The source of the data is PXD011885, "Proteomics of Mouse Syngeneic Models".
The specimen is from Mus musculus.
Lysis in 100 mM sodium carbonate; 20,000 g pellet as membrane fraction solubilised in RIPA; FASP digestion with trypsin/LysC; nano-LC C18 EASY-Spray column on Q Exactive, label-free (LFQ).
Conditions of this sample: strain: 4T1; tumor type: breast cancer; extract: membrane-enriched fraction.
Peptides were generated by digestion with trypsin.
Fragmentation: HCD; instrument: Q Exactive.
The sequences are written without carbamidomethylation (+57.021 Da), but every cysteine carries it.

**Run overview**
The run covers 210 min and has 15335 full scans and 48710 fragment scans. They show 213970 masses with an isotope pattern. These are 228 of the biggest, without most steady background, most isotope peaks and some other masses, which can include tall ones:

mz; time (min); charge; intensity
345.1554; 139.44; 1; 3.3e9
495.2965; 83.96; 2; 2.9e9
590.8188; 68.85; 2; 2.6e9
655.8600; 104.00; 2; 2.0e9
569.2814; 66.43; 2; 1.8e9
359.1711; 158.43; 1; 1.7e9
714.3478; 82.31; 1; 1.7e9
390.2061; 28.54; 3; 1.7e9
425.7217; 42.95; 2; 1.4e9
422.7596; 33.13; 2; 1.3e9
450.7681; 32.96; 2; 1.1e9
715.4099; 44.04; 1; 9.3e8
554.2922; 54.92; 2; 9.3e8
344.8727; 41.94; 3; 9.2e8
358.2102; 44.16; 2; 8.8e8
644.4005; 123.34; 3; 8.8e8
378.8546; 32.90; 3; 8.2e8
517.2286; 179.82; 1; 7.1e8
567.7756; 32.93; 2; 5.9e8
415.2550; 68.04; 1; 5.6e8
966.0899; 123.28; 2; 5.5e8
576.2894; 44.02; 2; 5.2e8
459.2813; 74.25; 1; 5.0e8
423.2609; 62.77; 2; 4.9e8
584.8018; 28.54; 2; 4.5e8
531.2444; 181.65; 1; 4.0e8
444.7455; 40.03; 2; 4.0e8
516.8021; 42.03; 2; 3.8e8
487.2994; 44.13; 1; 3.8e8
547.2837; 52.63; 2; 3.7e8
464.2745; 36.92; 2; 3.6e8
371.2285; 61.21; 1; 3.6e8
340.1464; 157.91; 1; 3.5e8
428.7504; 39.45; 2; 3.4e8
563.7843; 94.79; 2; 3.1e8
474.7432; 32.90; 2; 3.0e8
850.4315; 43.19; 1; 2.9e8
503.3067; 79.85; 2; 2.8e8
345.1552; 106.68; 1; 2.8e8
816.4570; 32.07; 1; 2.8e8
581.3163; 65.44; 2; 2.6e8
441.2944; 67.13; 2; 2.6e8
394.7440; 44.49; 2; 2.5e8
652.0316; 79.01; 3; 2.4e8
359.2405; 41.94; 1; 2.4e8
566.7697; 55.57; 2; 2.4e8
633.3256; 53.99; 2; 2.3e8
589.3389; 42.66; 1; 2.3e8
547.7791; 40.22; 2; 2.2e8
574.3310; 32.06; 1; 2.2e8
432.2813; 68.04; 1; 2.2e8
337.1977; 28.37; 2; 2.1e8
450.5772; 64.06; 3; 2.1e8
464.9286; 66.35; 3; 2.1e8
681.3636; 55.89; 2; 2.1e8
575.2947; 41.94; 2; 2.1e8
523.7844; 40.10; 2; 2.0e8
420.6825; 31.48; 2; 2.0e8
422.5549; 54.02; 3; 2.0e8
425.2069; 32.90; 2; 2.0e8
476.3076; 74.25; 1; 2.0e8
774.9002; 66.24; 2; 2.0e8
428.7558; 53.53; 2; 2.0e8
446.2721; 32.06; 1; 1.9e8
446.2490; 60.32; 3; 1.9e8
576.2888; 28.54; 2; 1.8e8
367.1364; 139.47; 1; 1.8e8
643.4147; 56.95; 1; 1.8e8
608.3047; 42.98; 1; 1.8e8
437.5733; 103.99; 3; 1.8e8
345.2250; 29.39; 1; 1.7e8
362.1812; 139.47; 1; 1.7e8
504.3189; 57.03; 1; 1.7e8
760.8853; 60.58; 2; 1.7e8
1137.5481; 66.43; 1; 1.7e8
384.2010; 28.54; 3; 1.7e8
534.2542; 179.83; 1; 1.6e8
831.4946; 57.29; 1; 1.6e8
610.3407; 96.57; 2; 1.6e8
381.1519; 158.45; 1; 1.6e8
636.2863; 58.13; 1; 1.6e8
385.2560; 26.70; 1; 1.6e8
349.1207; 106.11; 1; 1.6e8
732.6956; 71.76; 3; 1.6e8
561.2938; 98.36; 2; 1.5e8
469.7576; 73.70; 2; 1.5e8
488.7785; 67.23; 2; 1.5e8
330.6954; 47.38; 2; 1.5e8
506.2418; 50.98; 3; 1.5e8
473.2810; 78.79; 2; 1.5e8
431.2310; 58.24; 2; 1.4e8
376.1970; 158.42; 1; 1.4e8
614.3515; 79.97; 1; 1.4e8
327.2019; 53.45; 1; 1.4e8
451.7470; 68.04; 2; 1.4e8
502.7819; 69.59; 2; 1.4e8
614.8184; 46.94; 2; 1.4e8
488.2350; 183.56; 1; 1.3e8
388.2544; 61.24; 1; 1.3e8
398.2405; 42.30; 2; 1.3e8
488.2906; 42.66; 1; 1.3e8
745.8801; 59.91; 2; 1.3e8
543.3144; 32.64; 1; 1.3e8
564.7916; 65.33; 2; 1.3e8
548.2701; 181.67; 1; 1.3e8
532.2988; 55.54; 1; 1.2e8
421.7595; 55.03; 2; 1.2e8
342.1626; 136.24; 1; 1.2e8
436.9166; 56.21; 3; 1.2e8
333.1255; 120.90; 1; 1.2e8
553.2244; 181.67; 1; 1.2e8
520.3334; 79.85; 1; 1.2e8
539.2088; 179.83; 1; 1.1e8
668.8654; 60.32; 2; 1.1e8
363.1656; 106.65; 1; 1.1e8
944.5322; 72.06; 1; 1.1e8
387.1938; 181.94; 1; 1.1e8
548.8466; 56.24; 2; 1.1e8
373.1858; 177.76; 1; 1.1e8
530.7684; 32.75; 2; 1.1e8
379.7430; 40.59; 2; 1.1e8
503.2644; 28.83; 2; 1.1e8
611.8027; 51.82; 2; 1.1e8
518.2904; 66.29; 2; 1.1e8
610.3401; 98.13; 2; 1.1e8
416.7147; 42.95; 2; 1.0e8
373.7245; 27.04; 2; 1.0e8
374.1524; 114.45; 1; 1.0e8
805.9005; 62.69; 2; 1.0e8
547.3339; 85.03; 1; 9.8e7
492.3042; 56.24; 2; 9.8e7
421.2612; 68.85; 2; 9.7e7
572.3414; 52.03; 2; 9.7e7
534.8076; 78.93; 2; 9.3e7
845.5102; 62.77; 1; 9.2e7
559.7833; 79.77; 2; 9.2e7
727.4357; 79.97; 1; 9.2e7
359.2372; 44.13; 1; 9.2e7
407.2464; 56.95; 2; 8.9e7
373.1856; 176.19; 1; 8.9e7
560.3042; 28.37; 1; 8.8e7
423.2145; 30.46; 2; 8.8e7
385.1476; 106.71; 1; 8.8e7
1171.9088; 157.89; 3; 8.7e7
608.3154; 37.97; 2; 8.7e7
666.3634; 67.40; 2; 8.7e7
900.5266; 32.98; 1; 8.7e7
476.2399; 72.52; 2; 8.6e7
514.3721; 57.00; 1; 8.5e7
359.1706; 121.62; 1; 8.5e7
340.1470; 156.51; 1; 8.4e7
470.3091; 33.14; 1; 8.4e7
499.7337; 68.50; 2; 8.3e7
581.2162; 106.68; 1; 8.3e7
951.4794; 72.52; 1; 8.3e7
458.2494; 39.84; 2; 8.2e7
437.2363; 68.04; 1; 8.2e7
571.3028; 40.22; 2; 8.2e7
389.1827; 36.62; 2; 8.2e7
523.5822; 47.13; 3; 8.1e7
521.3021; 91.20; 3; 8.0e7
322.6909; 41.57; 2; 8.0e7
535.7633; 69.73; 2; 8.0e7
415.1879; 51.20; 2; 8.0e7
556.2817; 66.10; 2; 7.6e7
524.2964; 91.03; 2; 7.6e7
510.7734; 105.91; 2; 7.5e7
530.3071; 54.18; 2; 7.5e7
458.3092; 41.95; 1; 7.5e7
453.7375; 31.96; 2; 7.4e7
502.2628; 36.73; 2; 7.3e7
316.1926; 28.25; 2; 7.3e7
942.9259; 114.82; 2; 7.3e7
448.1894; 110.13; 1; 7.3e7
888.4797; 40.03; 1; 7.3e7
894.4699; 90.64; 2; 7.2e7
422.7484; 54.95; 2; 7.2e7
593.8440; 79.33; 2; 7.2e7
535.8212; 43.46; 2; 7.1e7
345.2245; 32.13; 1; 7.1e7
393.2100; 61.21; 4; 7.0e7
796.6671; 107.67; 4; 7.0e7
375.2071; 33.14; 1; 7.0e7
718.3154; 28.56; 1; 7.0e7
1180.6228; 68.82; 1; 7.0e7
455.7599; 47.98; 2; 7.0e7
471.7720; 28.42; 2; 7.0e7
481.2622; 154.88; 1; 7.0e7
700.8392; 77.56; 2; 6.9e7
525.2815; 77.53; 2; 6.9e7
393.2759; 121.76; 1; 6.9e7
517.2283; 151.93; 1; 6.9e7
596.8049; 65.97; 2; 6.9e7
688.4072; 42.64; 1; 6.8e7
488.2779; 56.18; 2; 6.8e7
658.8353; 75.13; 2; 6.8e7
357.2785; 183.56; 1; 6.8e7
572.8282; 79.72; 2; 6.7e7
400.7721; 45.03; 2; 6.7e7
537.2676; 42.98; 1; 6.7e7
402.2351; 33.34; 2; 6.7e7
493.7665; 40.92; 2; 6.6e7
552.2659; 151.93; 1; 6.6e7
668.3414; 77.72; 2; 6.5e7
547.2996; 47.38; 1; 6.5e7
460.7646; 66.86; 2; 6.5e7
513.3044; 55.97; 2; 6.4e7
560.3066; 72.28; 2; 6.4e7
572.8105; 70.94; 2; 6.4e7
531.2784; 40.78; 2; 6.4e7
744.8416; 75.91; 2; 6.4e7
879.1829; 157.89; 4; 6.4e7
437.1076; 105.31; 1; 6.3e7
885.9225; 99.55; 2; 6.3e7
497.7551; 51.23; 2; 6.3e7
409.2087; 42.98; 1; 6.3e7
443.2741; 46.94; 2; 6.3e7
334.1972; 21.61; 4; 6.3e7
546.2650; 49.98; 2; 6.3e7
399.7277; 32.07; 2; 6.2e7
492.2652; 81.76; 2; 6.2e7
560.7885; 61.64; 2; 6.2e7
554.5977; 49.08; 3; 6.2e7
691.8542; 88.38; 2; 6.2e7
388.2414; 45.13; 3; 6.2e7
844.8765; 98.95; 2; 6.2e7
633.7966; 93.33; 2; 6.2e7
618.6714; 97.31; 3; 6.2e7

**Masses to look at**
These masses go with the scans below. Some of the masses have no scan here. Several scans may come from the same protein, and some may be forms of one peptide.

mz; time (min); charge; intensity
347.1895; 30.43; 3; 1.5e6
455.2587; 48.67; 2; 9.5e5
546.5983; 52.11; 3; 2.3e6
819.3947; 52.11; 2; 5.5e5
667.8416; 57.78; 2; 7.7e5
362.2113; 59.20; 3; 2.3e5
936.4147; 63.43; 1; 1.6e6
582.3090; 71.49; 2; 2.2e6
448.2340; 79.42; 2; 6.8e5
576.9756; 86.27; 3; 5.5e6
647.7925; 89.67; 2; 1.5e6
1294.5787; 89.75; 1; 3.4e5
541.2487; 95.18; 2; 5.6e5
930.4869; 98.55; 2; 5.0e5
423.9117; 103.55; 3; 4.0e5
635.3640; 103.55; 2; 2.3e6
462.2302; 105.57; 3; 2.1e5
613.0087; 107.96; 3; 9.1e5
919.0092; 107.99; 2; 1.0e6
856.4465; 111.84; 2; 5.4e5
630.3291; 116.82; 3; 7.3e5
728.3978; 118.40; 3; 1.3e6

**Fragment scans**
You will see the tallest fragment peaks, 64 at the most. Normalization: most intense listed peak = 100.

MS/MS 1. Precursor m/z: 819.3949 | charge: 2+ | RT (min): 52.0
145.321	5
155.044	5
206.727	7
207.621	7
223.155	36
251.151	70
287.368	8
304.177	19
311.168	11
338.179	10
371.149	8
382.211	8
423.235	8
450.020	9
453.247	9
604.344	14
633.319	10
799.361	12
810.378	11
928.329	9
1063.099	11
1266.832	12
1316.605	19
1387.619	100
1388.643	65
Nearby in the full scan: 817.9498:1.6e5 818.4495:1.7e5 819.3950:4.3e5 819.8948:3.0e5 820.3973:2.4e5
What it could be:
- HLATSDTLASSSEYR, 0.90
Source protein: Endoplasmic reticulum metallopeptidase 1 (Ermp1, Q3UVK0)
Peak identities: y2 = 338.179; y7 = 799.361; y12 = 1316.605; y13 = 1387.619; b2 = 251.151; b4 = 423.235; b3-H2O = 304.177; a2 = 223.155; precursor-H2O++ = 810.378

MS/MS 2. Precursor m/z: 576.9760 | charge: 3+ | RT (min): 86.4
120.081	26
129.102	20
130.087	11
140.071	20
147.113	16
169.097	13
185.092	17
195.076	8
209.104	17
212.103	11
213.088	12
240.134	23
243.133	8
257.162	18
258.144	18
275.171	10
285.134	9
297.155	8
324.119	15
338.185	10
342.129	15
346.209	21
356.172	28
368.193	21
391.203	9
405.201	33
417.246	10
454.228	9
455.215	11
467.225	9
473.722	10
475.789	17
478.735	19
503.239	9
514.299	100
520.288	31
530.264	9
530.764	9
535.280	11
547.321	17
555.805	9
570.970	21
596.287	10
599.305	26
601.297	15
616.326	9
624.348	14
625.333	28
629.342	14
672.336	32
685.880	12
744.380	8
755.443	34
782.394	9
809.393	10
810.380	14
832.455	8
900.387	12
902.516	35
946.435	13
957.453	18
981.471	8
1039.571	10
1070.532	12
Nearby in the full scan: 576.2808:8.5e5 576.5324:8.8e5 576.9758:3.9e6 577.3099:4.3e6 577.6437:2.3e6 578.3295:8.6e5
What it could be:
- QTELFAHFIQPAAQK, 0.99
Source protein: SWI/SNF-related matrix-associated actin-dependent regulator of chromatin subfamily A member 5 (Smarca5, Q91ZW3)
Peak identities: y1 = 147.113; y2 = 275.171; y3 = 346.209; y4 = 417.246; y5 = 514.299; y7 = 755.443; y8 = 902.516; y9 = 1039.571; y9++ = 520.288; y10++ = 555.805; y11++ = 629.342; y12++ = 685.880; y1-H2O = 129.102; y1-NH3 = 130.087; y2-H2O = 257.162; y2-NH3 = 258.144; y6-NH3 = 625.333; b2-H2O = 212.103; b2-NH3 = 213.088; b3-NH3 = 342.129; b4-H2O = 454.228; b4-NH3 = 455.215; b5-H2O = 601.297; b6-H2O = 672.336; b7-H2O = 809.393; b7-NH3 = 810.380; b7-H2O++ = 405.201; b8-NH3 = 957.453; b8-H2O++ = 478.735; b9-NH3 = 1070.532; b9-H2O++ = 535.280; b10-H2O++ = 599.305; precursor-H2O+++ = 570.970; internal PA = 169.097; internal AH = 209.104; internal PAA = 240.134; internal EL = 243.133; internal HF = 285.134; internal QPA = 297.155; internal FAH = 356.172; internal QPAA = 368.193; internal FAHF = 503.239; imm F = 120.081

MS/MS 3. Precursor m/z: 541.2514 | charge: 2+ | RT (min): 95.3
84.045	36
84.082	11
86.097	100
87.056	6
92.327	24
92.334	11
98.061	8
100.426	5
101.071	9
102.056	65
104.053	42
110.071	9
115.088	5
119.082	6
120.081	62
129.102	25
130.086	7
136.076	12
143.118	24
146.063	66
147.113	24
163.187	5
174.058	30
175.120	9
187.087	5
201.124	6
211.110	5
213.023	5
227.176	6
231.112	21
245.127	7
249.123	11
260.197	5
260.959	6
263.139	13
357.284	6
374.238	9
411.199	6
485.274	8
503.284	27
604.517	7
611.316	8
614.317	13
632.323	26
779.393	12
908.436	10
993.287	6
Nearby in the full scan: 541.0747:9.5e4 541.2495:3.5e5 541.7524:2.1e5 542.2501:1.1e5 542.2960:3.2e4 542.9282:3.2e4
What it could be:
- [+42.0106]-MEFEENLK, 0.90
Source protein: ATP-dependent translocase ABCB1 (Abcb1b, P06795)
Peak identities: y1 = 147.113; y2 = 260.197; y3 = 374.238; y4 = 503.284; y5 = 632.323; y6 = 779.393; y7 = 908.436; b1 = 174.058; y1-H2O = 129.102; y1-NH3 = 130.086; y4-H2O = 485.274; y5-H2O = 614.317; a1 = 146.063; imm E-H2O = 84.045; imm K-NH3 = 84.082; imm L/I = 86.097; imm N = 87.056; imm E = 102.056; imm M = 104.053; imm F = 120.081

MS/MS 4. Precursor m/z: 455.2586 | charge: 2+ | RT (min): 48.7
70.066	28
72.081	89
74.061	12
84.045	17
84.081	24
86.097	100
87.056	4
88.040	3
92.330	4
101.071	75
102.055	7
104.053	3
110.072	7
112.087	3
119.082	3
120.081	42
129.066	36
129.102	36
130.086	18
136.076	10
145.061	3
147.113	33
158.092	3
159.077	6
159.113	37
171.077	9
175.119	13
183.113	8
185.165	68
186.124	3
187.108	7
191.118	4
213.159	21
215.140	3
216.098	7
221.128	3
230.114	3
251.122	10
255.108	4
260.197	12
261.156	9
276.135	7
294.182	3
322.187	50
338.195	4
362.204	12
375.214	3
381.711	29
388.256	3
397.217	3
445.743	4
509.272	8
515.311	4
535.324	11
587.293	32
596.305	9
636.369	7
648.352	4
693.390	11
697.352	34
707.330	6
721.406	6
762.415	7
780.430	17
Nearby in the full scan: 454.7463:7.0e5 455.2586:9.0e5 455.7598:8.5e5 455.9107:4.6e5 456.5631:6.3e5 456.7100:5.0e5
What it could be:
- VLTSFTNK, 0.99
Source protein: ATP-dependent translocase ABCB1 (Abcb1b, P06795)
Peak identities: y1 = 147.113; y2 = 261.156; y3 = 362.204; y4 = 509.272; y5 = 596.305; y6 = 697.352; b2 = 213.159; y1-H2O = 129.102; y1-NH3 = 130.086; a2 = 185.165; internal LT = 215.140; internal TN = 216.098; imm V = 72.081; imm T = 74.061; imm K-NH3 = 84.081; imm L/I = 86.097; imm N = 87.056; imm F = 120.081

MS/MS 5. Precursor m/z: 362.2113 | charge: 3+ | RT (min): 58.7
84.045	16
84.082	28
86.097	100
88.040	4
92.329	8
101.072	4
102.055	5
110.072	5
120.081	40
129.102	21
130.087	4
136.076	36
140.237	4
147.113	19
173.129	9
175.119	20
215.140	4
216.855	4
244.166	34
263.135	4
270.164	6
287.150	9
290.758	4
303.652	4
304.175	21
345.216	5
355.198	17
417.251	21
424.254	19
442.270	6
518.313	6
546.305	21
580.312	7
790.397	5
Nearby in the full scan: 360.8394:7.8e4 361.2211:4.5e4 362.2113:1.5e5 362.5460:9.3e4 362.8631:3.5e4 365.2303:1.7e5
What it could be:
- FRLEPPTPK, 0.99
Source protein: PDZ domain-containing protein 8 (Pdzd8, B9EJ80)
Peak identities: y1 = 147.113; y2 = 244.166; y3 = 345.216; y4 = 442.270; y5++ = 270.164; b2 = 304.175; b4 = 546.305; y1-H2O = 129.102; y1-NH3 = 130.087; y4-H2O = 424.254; b2-NH3 = 287.150; a4 = 518.313; imm E-H2O = 84.045; imm K-NH3 = 84.082; imm L/I = 86.097; imm E = 102.055; imm F = 120.081

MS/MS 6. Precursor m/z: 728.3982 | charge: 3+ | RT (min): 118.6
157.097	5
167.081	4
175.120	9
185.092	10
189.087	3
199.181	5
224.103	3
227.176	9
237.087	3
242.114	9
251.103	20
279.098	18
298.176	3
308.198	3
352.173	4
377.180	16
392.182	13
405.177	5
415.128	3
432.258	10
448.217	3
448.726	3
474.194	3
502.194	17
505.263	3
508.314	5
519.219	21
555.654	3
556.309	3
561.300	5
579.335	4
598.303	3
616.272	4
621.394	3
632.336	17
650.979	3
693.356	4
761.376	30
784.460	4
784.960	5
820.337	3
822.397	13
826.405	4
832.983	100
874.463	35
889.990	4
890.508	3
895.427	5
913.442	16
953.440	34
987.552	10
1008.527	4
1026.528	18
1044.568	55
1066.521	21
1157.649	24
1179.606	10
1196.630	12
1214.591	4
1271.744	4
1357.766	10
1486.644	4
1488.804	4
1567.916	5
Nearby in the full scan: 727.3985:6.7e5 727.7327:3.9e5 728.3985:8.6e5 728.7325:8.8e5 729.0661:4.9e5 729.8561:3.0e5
What it could be:
- PSGYNPPISILGILEAEKER, 0.99
Source protein: Integrin alpha-6 (Itga6, Q61739)
Peak identities: y1 = 175.120; y3 = 432.258; y4 = 561.300; y5 = 632.336; y6 = 761.376; y7 = 874.463; y8 = 987.552; y9 = 1044.568; y10 = 1157.649; y10++ = 579.335; y12 = 1357.766; y14 = 1567.916; y14++ = 784.460; y15++ = 832.983; b2 = 185.092; b3 = 242.114; b4 = 405.177; b5 = 519.219; b6 = 616.272; b8 = 826.405; b9 = 913.442; b10 = 1026.528; b12 = 1196.630; b2-H2O = 167.081; b3-H2O = 224.103; b5-NH3 = 502.194; b9-H2O = 895.427; b10-H2O = 1008.527; b12-NH3 = 1179.606; a2 = 157.097; a4 = 377.180; internal IL-CO = 199.181; internal IL = 227.176; internal PIS = 298.176; internal PPI = 308.198; internal PPISI = 508.314; internal PPISIL = 621.394; y14++ 13C = 784.960

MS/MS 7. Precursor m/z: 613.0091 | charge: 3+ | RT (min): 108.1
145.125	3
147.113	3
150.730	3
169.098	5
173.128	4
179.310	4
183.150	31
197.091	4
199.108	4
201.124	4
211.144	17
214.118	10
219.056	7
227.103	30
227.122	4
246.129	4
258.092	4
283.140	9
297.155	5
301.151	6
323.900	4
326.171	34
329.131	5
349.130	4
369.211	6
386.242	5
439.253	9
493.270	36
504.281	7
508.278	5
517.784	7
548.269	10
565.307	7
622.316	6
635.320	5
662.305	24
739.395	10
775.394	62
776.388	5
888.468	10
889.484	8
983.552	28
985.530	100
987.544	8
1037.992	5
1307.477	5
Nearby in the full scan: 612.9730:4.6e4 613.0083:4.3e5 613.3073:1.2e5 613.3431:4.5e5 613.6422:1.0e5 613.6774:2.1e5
What it could be:
- VNSLPEVLPILNSNEAK, 0.99
Source protein: Integrin alpha-6 (Itga6, Q61739)
Peak identities: y1 = 147.113; y5 = 548.269; y6 = 662.305; y7 = 775.394; y8 = 888.468; y9 = 985.530; y9++ = 493.270; b2 = 214.118; b3 = 301.151; b7 = 739.395; y2-NH3 = 201.124; b2-NH3 = 197.091; b3-H2O = 283.140; b6-H2O = 622.316; internal LP-CO = 183.150; internal PE-CO = 199.108; internal LP = 211.144; internal PE = 227.103; internal PEV = 326.171; internal LPEV = 439.253

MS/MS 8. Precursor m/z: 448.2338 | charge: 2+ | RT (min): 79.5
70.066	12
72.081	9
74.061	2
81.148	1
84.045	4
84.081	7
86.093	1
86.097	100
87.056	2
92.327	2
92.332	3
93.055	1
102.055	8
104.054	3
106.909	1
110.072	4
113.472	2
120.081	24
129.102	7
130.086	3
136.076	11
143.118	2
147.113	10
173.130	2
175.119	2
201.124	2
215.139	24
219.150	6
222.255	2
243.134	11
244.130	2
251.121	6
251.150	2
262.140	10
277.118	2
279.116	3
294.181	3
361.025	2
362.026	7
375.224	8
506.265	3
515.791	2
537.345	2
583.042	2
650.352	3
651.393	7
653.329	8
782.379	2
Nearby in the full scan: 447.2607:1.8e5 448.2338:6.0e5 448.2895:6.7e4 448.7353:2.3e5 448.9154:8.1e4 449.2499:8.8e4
What it could be:
- LEFMLDK, 0.99
Source protein: PDZ domain-containing protein 8 (Pdzd8, B9EJ80)
Peak identities: y1 = 147.113; y2 = 262.140; y3 = 375.224; y4 = 506.265; y5 = 653.329; y6 = 782.379; b2 = 243.134; y1-H2O = 129.102; y1-NH3 = 130.086; y2-H2O = 244.130; a2 = 215.139; internal FM-CO = 251.121; internal EF = 277.118; internal FM = 279.116; imm E-H2O = 84.045; imm K-NH3 = 84.081; imm L/I = 86.097; imm E = 102.055; imm M = 104.054; imm F = 120.081

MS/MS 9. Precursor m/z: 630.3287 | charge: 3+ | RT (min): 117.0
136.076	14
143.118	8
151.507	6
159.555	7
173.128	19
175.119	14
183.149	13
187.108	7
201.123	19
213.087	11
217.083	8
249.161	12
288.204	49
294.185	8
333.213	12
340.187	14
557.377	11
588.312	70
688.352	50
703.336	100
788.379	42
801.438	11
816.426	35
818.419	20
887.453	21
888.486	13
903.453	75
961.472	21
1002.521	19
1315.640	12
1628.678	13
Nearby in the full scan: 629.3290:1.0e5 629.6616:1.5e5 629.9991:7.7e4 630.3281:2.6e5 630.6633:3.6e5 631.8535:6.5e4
What it could be:
- LYDPLEGVVSIDGQDIR, 0.99
Source protein: ATP-dependent translocase ABCB1 (Abcb1b, P06795)
Peak identities: y1 = 175.119; y2 = 288.204; y5 = 588.312; y6 = 703.336; y7 = 816.426; y8 = 903.453; y9 = 1002.521; b7 = 788.379; b8 = 887.453; a2 = 249.161; internal SI-CO = 173.128; internal VS = 187.108; internal SI = 201.123; internal DP = 213.087; internal PLE = 340.187; imm Y = 136.076

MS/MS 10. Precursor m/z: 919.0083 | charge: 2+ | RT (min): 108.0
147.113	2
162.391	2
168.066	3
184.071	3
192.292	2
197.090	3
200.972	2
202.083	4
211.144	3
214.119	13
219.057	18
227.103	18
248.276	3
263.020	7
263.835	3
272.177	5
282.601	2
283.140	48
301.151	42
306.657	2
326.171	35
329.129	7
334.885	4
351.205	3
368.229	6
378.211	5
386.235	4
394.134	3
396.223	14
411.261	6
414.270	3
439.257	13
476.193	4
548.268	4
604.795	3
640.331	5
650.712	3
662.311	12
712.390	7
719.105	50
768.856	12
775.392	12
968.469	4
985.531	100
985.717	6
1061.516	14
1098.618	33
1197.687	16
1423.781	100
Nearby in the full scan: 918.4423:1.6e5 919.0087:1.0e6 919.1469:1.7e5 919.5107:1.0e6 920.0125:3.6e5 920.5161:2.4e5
The same neutral mass as scan 7, in a different charge state and at about the same time. Recurring here: scan 7's b2, b3, y1, y5, y6, y7 and y9.
What it could be:
- VNSLPEVLPILNSNEAK, 0.99
Source protein: Integrin alpha-6 (Itga6, Q61739)
Peak identities: y1 = 147.113; y5 = 548.268; y6 = 662.311; y7 = 775.392; y9 = 985.531; y10 = 1098.618; y11 = 1197.687; y13 = 1423.781; y13++ = 712.390; b2 = 214.119; b3 = 301.151; b6 = 640.331; b2-NH3 = 197.090; b3-H2O = 283.140; b4-H2O = 396.223; internal NS-H2O = 184.071; internal NS = 202.083; internal LP = 211.144; internal PE = 227.103; internal PEV = 326.171; internal LPEV = 439.257

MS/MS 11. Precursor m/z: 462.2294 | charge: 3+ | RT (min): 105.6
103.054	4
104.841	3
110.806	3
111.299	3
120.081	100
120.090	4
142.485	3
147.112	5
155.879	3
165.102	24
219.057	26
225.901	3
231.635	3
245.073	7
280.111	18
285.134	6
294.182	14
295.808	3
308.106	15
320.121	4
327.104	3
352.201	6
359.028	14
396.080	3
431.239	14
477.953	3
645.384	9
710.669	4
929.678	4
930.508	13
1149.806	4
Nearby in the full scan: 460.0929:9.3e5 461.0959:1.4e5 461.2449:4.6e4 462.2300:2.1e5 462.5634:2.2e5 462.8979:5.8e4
What it could be:
- FCFGDITIHFK, 0.99
Source protein: PDZ domain-containing protein 8 (Pdzd8, B9EJ80)
Peak identities: y1 = 147.112; y2 = 294.182; y3 = 431.239; y5 = 645.384; y8 = 930.508; b2 = 308.106; a2 = 280.111; internal HF = 285.134; internal TIH = 352.201; imm F = 120.081

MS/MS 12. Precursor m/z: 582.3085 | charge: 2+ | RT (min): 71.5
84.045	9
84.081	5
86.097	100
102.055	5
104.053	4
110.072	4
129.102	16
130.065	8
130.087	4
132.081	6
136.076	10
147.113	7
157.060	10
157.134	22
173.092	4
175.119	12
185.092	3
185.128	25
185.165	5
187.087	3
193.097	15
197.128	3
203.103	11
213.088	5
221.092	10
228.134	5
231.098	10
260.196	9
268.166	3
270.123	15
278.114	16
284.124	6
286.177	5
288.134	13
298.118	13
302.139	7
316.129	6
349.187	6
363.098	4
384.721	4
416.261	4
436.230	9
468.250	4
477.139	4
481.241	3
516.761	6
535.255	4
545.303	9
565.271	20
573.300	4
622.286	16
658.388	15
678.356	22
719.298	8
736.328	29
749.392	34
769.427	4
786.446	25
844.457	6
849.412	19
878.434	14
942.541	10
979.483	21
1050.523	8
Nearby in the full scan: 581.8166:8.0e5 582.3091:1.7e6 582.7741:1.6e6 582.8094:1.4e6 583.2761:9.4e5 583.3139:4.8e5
What it could be:
- IATEAIENFR, 0.99
Source protein: ATP-dependent translocase ABCB1 (Abcb1b, P06795) (or a close relative)
Peak identities: y1 = 175.119; y3 = 436.230; y4 = 565.271; y5 = 678.356; y6 = 749.392; y7 = 878.434; y8 = 979.483; y9 = 1050.523; b2 = 185.128; b3 = 286.177; y8-H2O++ = 481.241; y9-H2O++ = 516.761; b3-H2O = 268.166; b5-H2O = 468.250; a2 = 157.134; precursor-H2O++ = 573.300; internal AT = 173.092; internal TE-CO = 203.103; internal TE-H2O = 213.088; internal TE = 231.098; imm E-H2O = 84.045; imm L/I = 86.097; imm E = 102.055
Likely interfering peptide: GYGVQIEQIR, 2+, precursor 581.82. Ions: b2 = 221.092; b3 = 278.114; y3 = 416.261; y4 = 545.303; y5 = 658.388; y6 = 786.446; y8 = 942.541

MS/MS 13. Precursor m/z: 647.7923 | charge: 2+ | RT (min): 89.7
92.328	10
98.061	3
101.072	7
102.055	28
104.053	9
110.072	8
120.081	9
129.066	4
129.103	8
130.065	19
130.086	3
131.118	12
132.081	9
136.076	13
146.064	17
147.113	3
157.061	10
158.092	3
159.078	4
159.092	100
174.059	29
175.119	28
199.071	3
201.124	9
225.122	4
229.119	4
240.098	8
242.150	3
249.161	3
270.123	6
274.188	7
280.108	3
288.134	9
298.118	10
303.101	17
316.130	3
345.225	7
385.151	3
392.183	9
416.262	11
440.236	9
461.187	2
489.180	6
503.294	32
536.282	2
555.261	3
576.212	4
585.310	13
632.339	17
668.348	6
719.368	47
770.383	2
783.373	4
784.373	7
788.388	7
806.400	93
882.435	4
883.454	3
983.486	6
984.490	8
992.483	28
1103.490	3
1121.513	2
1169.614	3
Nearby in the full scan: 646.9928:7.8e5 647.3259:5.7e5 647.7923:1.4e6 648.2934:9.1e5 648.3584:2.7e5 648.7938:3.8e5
What it could be:
- [+42.0106]-MEWSSESAAVR, 0.99
Source protein: Endoplasmic reticulum metallopeptidase 1 (Ermp1, Q3UVK0)
Peak identities: y1 = 175.119; y2 = 274.188; y3 = 345.225; y4 = 416.262; y5 = 503.294; y6 = 632.339; y7 = 719.368; y8 = 806.400; y9 = 992.483; y10 = 1121.513; b1 = 174.059; b2 = 303.101; b3 = 489.180; b4 = 576.212; y1-NH3 = 158.092; y8-H2O = 788.388; a1 = 146.064; a3 = 461.187; internal AAV = 242.150; internal EW-CO = 288.134; internal EW-H2O = 298.118; internal EW = 316.130; imm E = 102.055; imm M = 104.053; imm W = 159.092

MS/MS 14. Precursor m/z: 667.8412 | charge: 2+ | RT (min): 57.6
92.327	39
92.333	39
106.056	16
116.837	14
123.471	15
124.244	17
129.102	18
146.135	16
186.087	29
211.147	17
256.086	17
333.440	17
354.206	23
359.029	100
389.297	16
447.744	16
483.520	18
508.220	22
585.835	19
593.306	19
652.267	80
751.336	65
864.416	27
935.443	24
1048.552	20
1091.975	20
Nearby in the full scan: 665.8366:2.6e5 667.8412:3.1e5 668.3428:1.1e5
What it could be:
- GQTLALVGSSGCGK, 0.99
Source protein: ATP-dependent translocase ABCB1 (Abcb1b, P06795) (or a close relative)
Peak identities: y5 = 508.220; y7 = 652.267; y8 = 751.336; y9 = 864.416; y10 = 935.443; y11 = 1048.552; b2 = 186.087; y1-H2O = 129.102

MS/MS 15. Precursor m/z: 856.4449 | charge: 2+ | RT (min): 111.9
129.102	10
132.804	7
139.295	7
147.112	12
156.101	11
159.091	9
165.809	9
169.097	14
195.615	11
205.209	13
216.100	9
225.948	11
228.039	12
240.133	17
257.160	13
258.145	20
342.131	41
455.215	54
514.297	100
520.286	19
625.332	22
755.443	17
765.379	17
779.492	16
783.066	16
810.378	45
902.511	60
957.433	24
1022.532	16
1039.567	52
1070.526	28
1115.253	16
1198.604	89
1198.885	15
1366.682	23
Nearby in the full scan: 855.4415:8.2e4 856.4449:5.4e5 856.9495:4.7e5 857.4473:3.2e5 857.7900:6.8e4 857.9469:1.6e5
Compared with scan 2, the neutral mass is about 17.03 Da lighter. Shared peaks include scan 2's y1, y5, y7, y8, y9 and y9++.
What it could be:
- [-17.0265]-QTELFAHFIQPAAQK, 0.99
Source protein: SWI/SNF-related matrix-associated actin-dependent regulator of chromatin subfamily A member 5 (Smarca5, Q91ZW3)
Peak identities: y1 = 147.112; y5 = 514.297; y7 = 755.443; y8 = 902.511; y9 = 1039.567; y9++ = 520.286; b3 = 342.131; b4 = 455.215; b7 = 810.378; b8 = 957.433; b9 = 1070.526; b10 = 1198.604; b12 = 1366.682; y1-H2O = 129.102; y2-H2O = 257.160; y2-NH3 = 258.145; y6-NH3 = 625.332; y9-NH3 = 1022.532; internal PA = 169.097; internal PAA = 240.133

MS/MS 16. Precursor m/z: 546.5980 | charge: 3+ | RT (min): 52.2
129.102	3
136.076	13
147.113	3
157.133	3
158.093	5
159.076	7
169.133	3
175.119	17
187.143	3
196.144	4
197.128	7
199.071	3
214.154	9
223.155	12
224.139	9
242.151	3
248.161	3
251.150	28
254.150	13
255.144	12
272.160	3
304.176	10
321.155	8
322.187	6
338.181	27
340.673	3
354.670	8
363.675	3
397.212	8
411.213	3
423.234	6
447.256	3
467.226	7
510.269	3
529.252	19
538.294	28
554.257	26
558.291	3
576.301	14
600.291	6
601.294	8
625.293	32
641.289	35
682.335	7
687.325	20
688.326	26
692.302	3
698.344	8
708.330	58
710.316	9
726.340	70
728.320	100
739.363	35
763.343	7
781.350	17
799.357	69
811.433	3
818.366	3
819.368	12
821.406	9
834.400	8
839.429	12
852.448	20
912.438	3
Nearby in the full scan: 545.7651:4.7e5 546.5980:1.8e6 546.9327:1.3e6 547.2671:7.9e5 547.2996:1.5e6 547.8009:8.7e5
Same neutral mass as scan 1, in a different charge state and at about the same time. The peaks in common include scan 1's b2, b4, y2 and y7.
What it could be:
- HLATSDTLASSSEYR, 0.99
Source protein: Endoplasmic reticulum metallopeptidase 1 (Ermp1, Q3UVK0)
Peak identities: y1 = 175.119; y2 = 338.181; y3 = 467.226; y4 = 554.257; y5 = 641.289; y6 = 728.320; y7 = 799.357; y8 = 912.438; b2 = 251.150; b3 = 322.187; b4 = 423.234; b5 = 510.269; b6 = 625.293; b7 = 726.340; b7++ = 363.675; b8 = 839.429; y1-NH3 = 158.093; y2-NH3 = 321.155; y6-H2O = 710.316; y7-H2O = 781.350; b3-H2O = 304.176; b7-H2O = 708.330; b7-H2O++ = 354.670; b8-H2O++ = 411.213; a2 = 223.155; a7 = 698.344; a8 = 811.433; imm Y = 136.076
Likely interfering peptide: ASLMSAPPCR, 2+, precursor 545.26. Ions: b2 = 159.076; b3 = 272.160; y4 = 529.252; y5 = 600.291; y6 = 687.325; y7 = 818.366

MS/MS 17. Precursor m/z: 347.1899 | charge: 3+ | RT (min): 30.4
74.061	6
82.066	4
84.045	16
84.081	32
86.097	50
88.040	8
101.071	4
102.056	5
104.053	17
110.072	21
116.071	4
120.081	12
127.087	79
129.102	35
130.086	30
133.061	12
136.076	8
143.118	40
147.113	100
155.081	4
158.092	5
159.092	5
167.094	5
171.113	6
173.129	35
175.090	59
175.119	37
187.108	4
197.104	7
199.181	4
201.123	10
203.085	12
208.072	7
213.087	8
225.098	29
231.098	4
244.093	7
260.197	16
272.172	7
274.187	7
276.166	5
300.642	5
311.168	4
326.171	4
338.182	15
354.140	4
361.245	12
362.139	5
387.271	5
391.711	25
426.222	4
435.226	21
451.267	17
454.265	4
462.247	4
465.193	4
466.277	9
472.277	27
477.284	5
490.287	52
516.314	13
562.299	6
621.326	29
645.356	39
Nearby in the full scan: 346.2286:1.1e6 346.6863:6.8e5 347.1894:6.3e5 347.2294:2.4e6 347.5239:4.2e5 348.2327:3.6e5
What it could be:
- AVSHEEIVR, 0.99
Source protein: ATP-dependent translocase ABCB1 (Abcb1b, P06795)
Peak identities: y1 = 175.119; y2 = 274.187; y3 = 387.271; y4 = 516.314; y5 = 645.356; y6++ = 391.711; y7++ = 435.226; b2 = 171.113; y1-NH3 = 158.092; y7-H2O++ = 426.222; a2 = 143.118; internal SHE = 354.140; imm E-H2O = 84.045; imm L/I = 86.097; imm E = 102.056; imm H = 110.072

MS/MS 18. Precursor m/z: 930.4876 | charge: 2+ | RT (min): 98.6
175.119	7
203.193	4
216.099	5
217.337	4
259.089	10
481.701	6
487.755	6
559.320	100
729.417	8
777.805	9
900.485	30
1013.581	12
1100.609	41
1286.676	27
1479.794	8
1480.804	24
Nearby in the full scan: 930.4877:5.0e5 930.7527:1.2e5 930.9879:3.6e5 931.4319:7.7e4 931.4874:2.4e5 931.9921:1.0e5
What it could be:
- GSTLSQWSLGNGIPVTSR, 0.90
Source protein: Endoplasmic reticulum metallopeptidase 1 (Ermp1, Q3UVK0)
Peak identities: y1 = 175.119; y5 = 559.320; y7 = 729.417; y9 = 900.485; y10 = 1013.581; y11 = 1100.609; y12 = 1286.676; internal SQ = 216.099

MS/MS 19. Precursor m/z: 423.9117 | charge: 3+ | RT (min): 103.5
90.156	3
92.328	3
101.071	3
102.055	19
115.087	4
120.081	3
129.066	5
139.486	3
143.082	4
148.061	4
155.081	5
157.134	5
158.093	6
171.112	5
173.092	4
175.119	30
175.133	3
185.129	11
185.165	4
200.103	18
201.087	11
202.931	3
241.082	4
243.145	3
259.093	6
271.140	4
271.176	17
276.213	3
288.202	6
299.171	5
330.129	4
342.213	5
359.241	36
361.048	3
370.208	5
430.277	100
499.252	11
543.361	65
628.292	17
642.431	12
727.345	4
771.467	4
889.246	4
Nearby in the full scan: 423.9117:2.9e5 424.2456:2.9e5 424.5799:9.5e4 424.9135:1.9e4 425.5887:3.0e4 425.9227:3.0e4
What it could be:
- AGAVAEEVLAAIR, 0.99
Source protein: ATP-dependent translocase ABCB1 (Abcb1b, P06795) (or a close relative)
Peak identities: y1 = 175.119; y2 = 288.202; y3 = 359.241; y4 = 430.277; y5 = 543.361; y6 = 642.431; y7 = 771.467; b2 = 129.066; b3 = 200.103; b4 = 299.171; b5 = 370.208; b6 = 499.252; b7 = 628.292; y1-NH3 = 158.093; y2-NH3 = 271.176; y3-NH3 = 342.213; a2 = 101.071; internal AA-CO = 115.087; internal AA = 143.082; internal LA-CO = 157.134; internal AV = 171.112; internal AE-CO = 173.092; internal LA = 185.129; internal AE = 201.087; internal EE-H2O = 241.082; internal EE = 259.093; internal AEE = 330.129; imm E = 102.055

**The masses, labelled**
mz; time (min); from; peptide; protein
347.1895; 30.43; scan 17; AVSHEEIVR; Abcb1b
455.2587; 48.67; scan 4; VLTSFTNK; Abcb1b
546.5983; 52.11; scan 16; HLATSDTLASSSEYR; Ermp1
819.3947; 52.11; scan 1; HLATSDTLASSSEYR; Ermp1
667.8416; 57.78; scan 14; GQTLALVGSSGCGK; Abcb1b (or a close relative)
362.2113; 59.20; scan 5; FRLEPPTPK; Pdzd8
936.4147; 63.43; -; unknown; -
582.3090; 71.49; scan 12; IATEAIENFR; Abcb1b (or a close relative)
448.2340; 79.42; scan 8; LEFMLDK; Pdzd8
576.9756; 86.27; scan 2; QTELFAHFIQPAAQK; Smarca5
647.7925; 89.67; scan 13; [+42.0106]-MEWSSESAAVR; Ermp1
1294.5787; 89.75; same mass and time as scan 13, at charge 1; [+42.0106]-MEWSSESAAVR; Ermp1
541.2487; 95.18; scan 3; [+42.0106]-MEFEENLK; Abcb1b
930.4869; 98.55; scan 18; GSTLSQWSLGNGIPVTSR; Ermp1
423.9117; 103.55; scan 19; AGAVAEEVLAAIR; Abcb1b (or a close relative)
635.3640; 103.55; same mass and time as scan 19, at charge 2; AGAVAEEVLAAIR; Abcb1b (or a close relative)
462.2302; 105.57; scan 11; FCFGDITIHFK; Pdzd8
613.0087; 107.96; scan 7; VNSLPEVLPILNSNEAK; Itga6
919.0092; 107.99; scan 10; VNSLPEVLPILNSNEAK; Itga6
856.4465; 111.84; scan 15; [-17.0265]-QTELFAHFIQPAAQK; Smarca5
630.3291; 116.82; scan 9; LYDPLEGVVSIDGQDIR; Abcb1b
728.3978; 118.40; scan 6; PSGYNPPISILGILEAEKER; Itga6

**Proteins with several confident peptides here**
- Scans 1, 13, 16 and 18: 3 peptides of Endoplasmic reticulum metallopeptidase 1 (Ermp1, Q3UVK0). These scans cover residues 1-11, 375-389 and 803-820 of its 898 residues.
- Scans 3, 4, 9, 12, 14, 17 and 19: 7 peptides of ATP-dependent translocase ABCB1 (Abcb1b, P06795). These scans cover residues 1-8, 234-241, 249-261, 442-458, 894-903, 1061-1074 and 1137-1145 of its 1276 residues. 3 of the peptides could also come from a close relative.
- Scans 5, 8 and 11: 3 peptides of PDZ domain-containing protein 8 (Pdzd8, B9EJ80). These scans cover residues 748-756, 777-787 and 1029-1035 of its 1147 residues.
- Scans 6, 7 and 10: 2 peptides of Integrin alpha-6 (Itga6, Q61739). These scans cover residues 509-528 and 597-613 of its 1091 residues.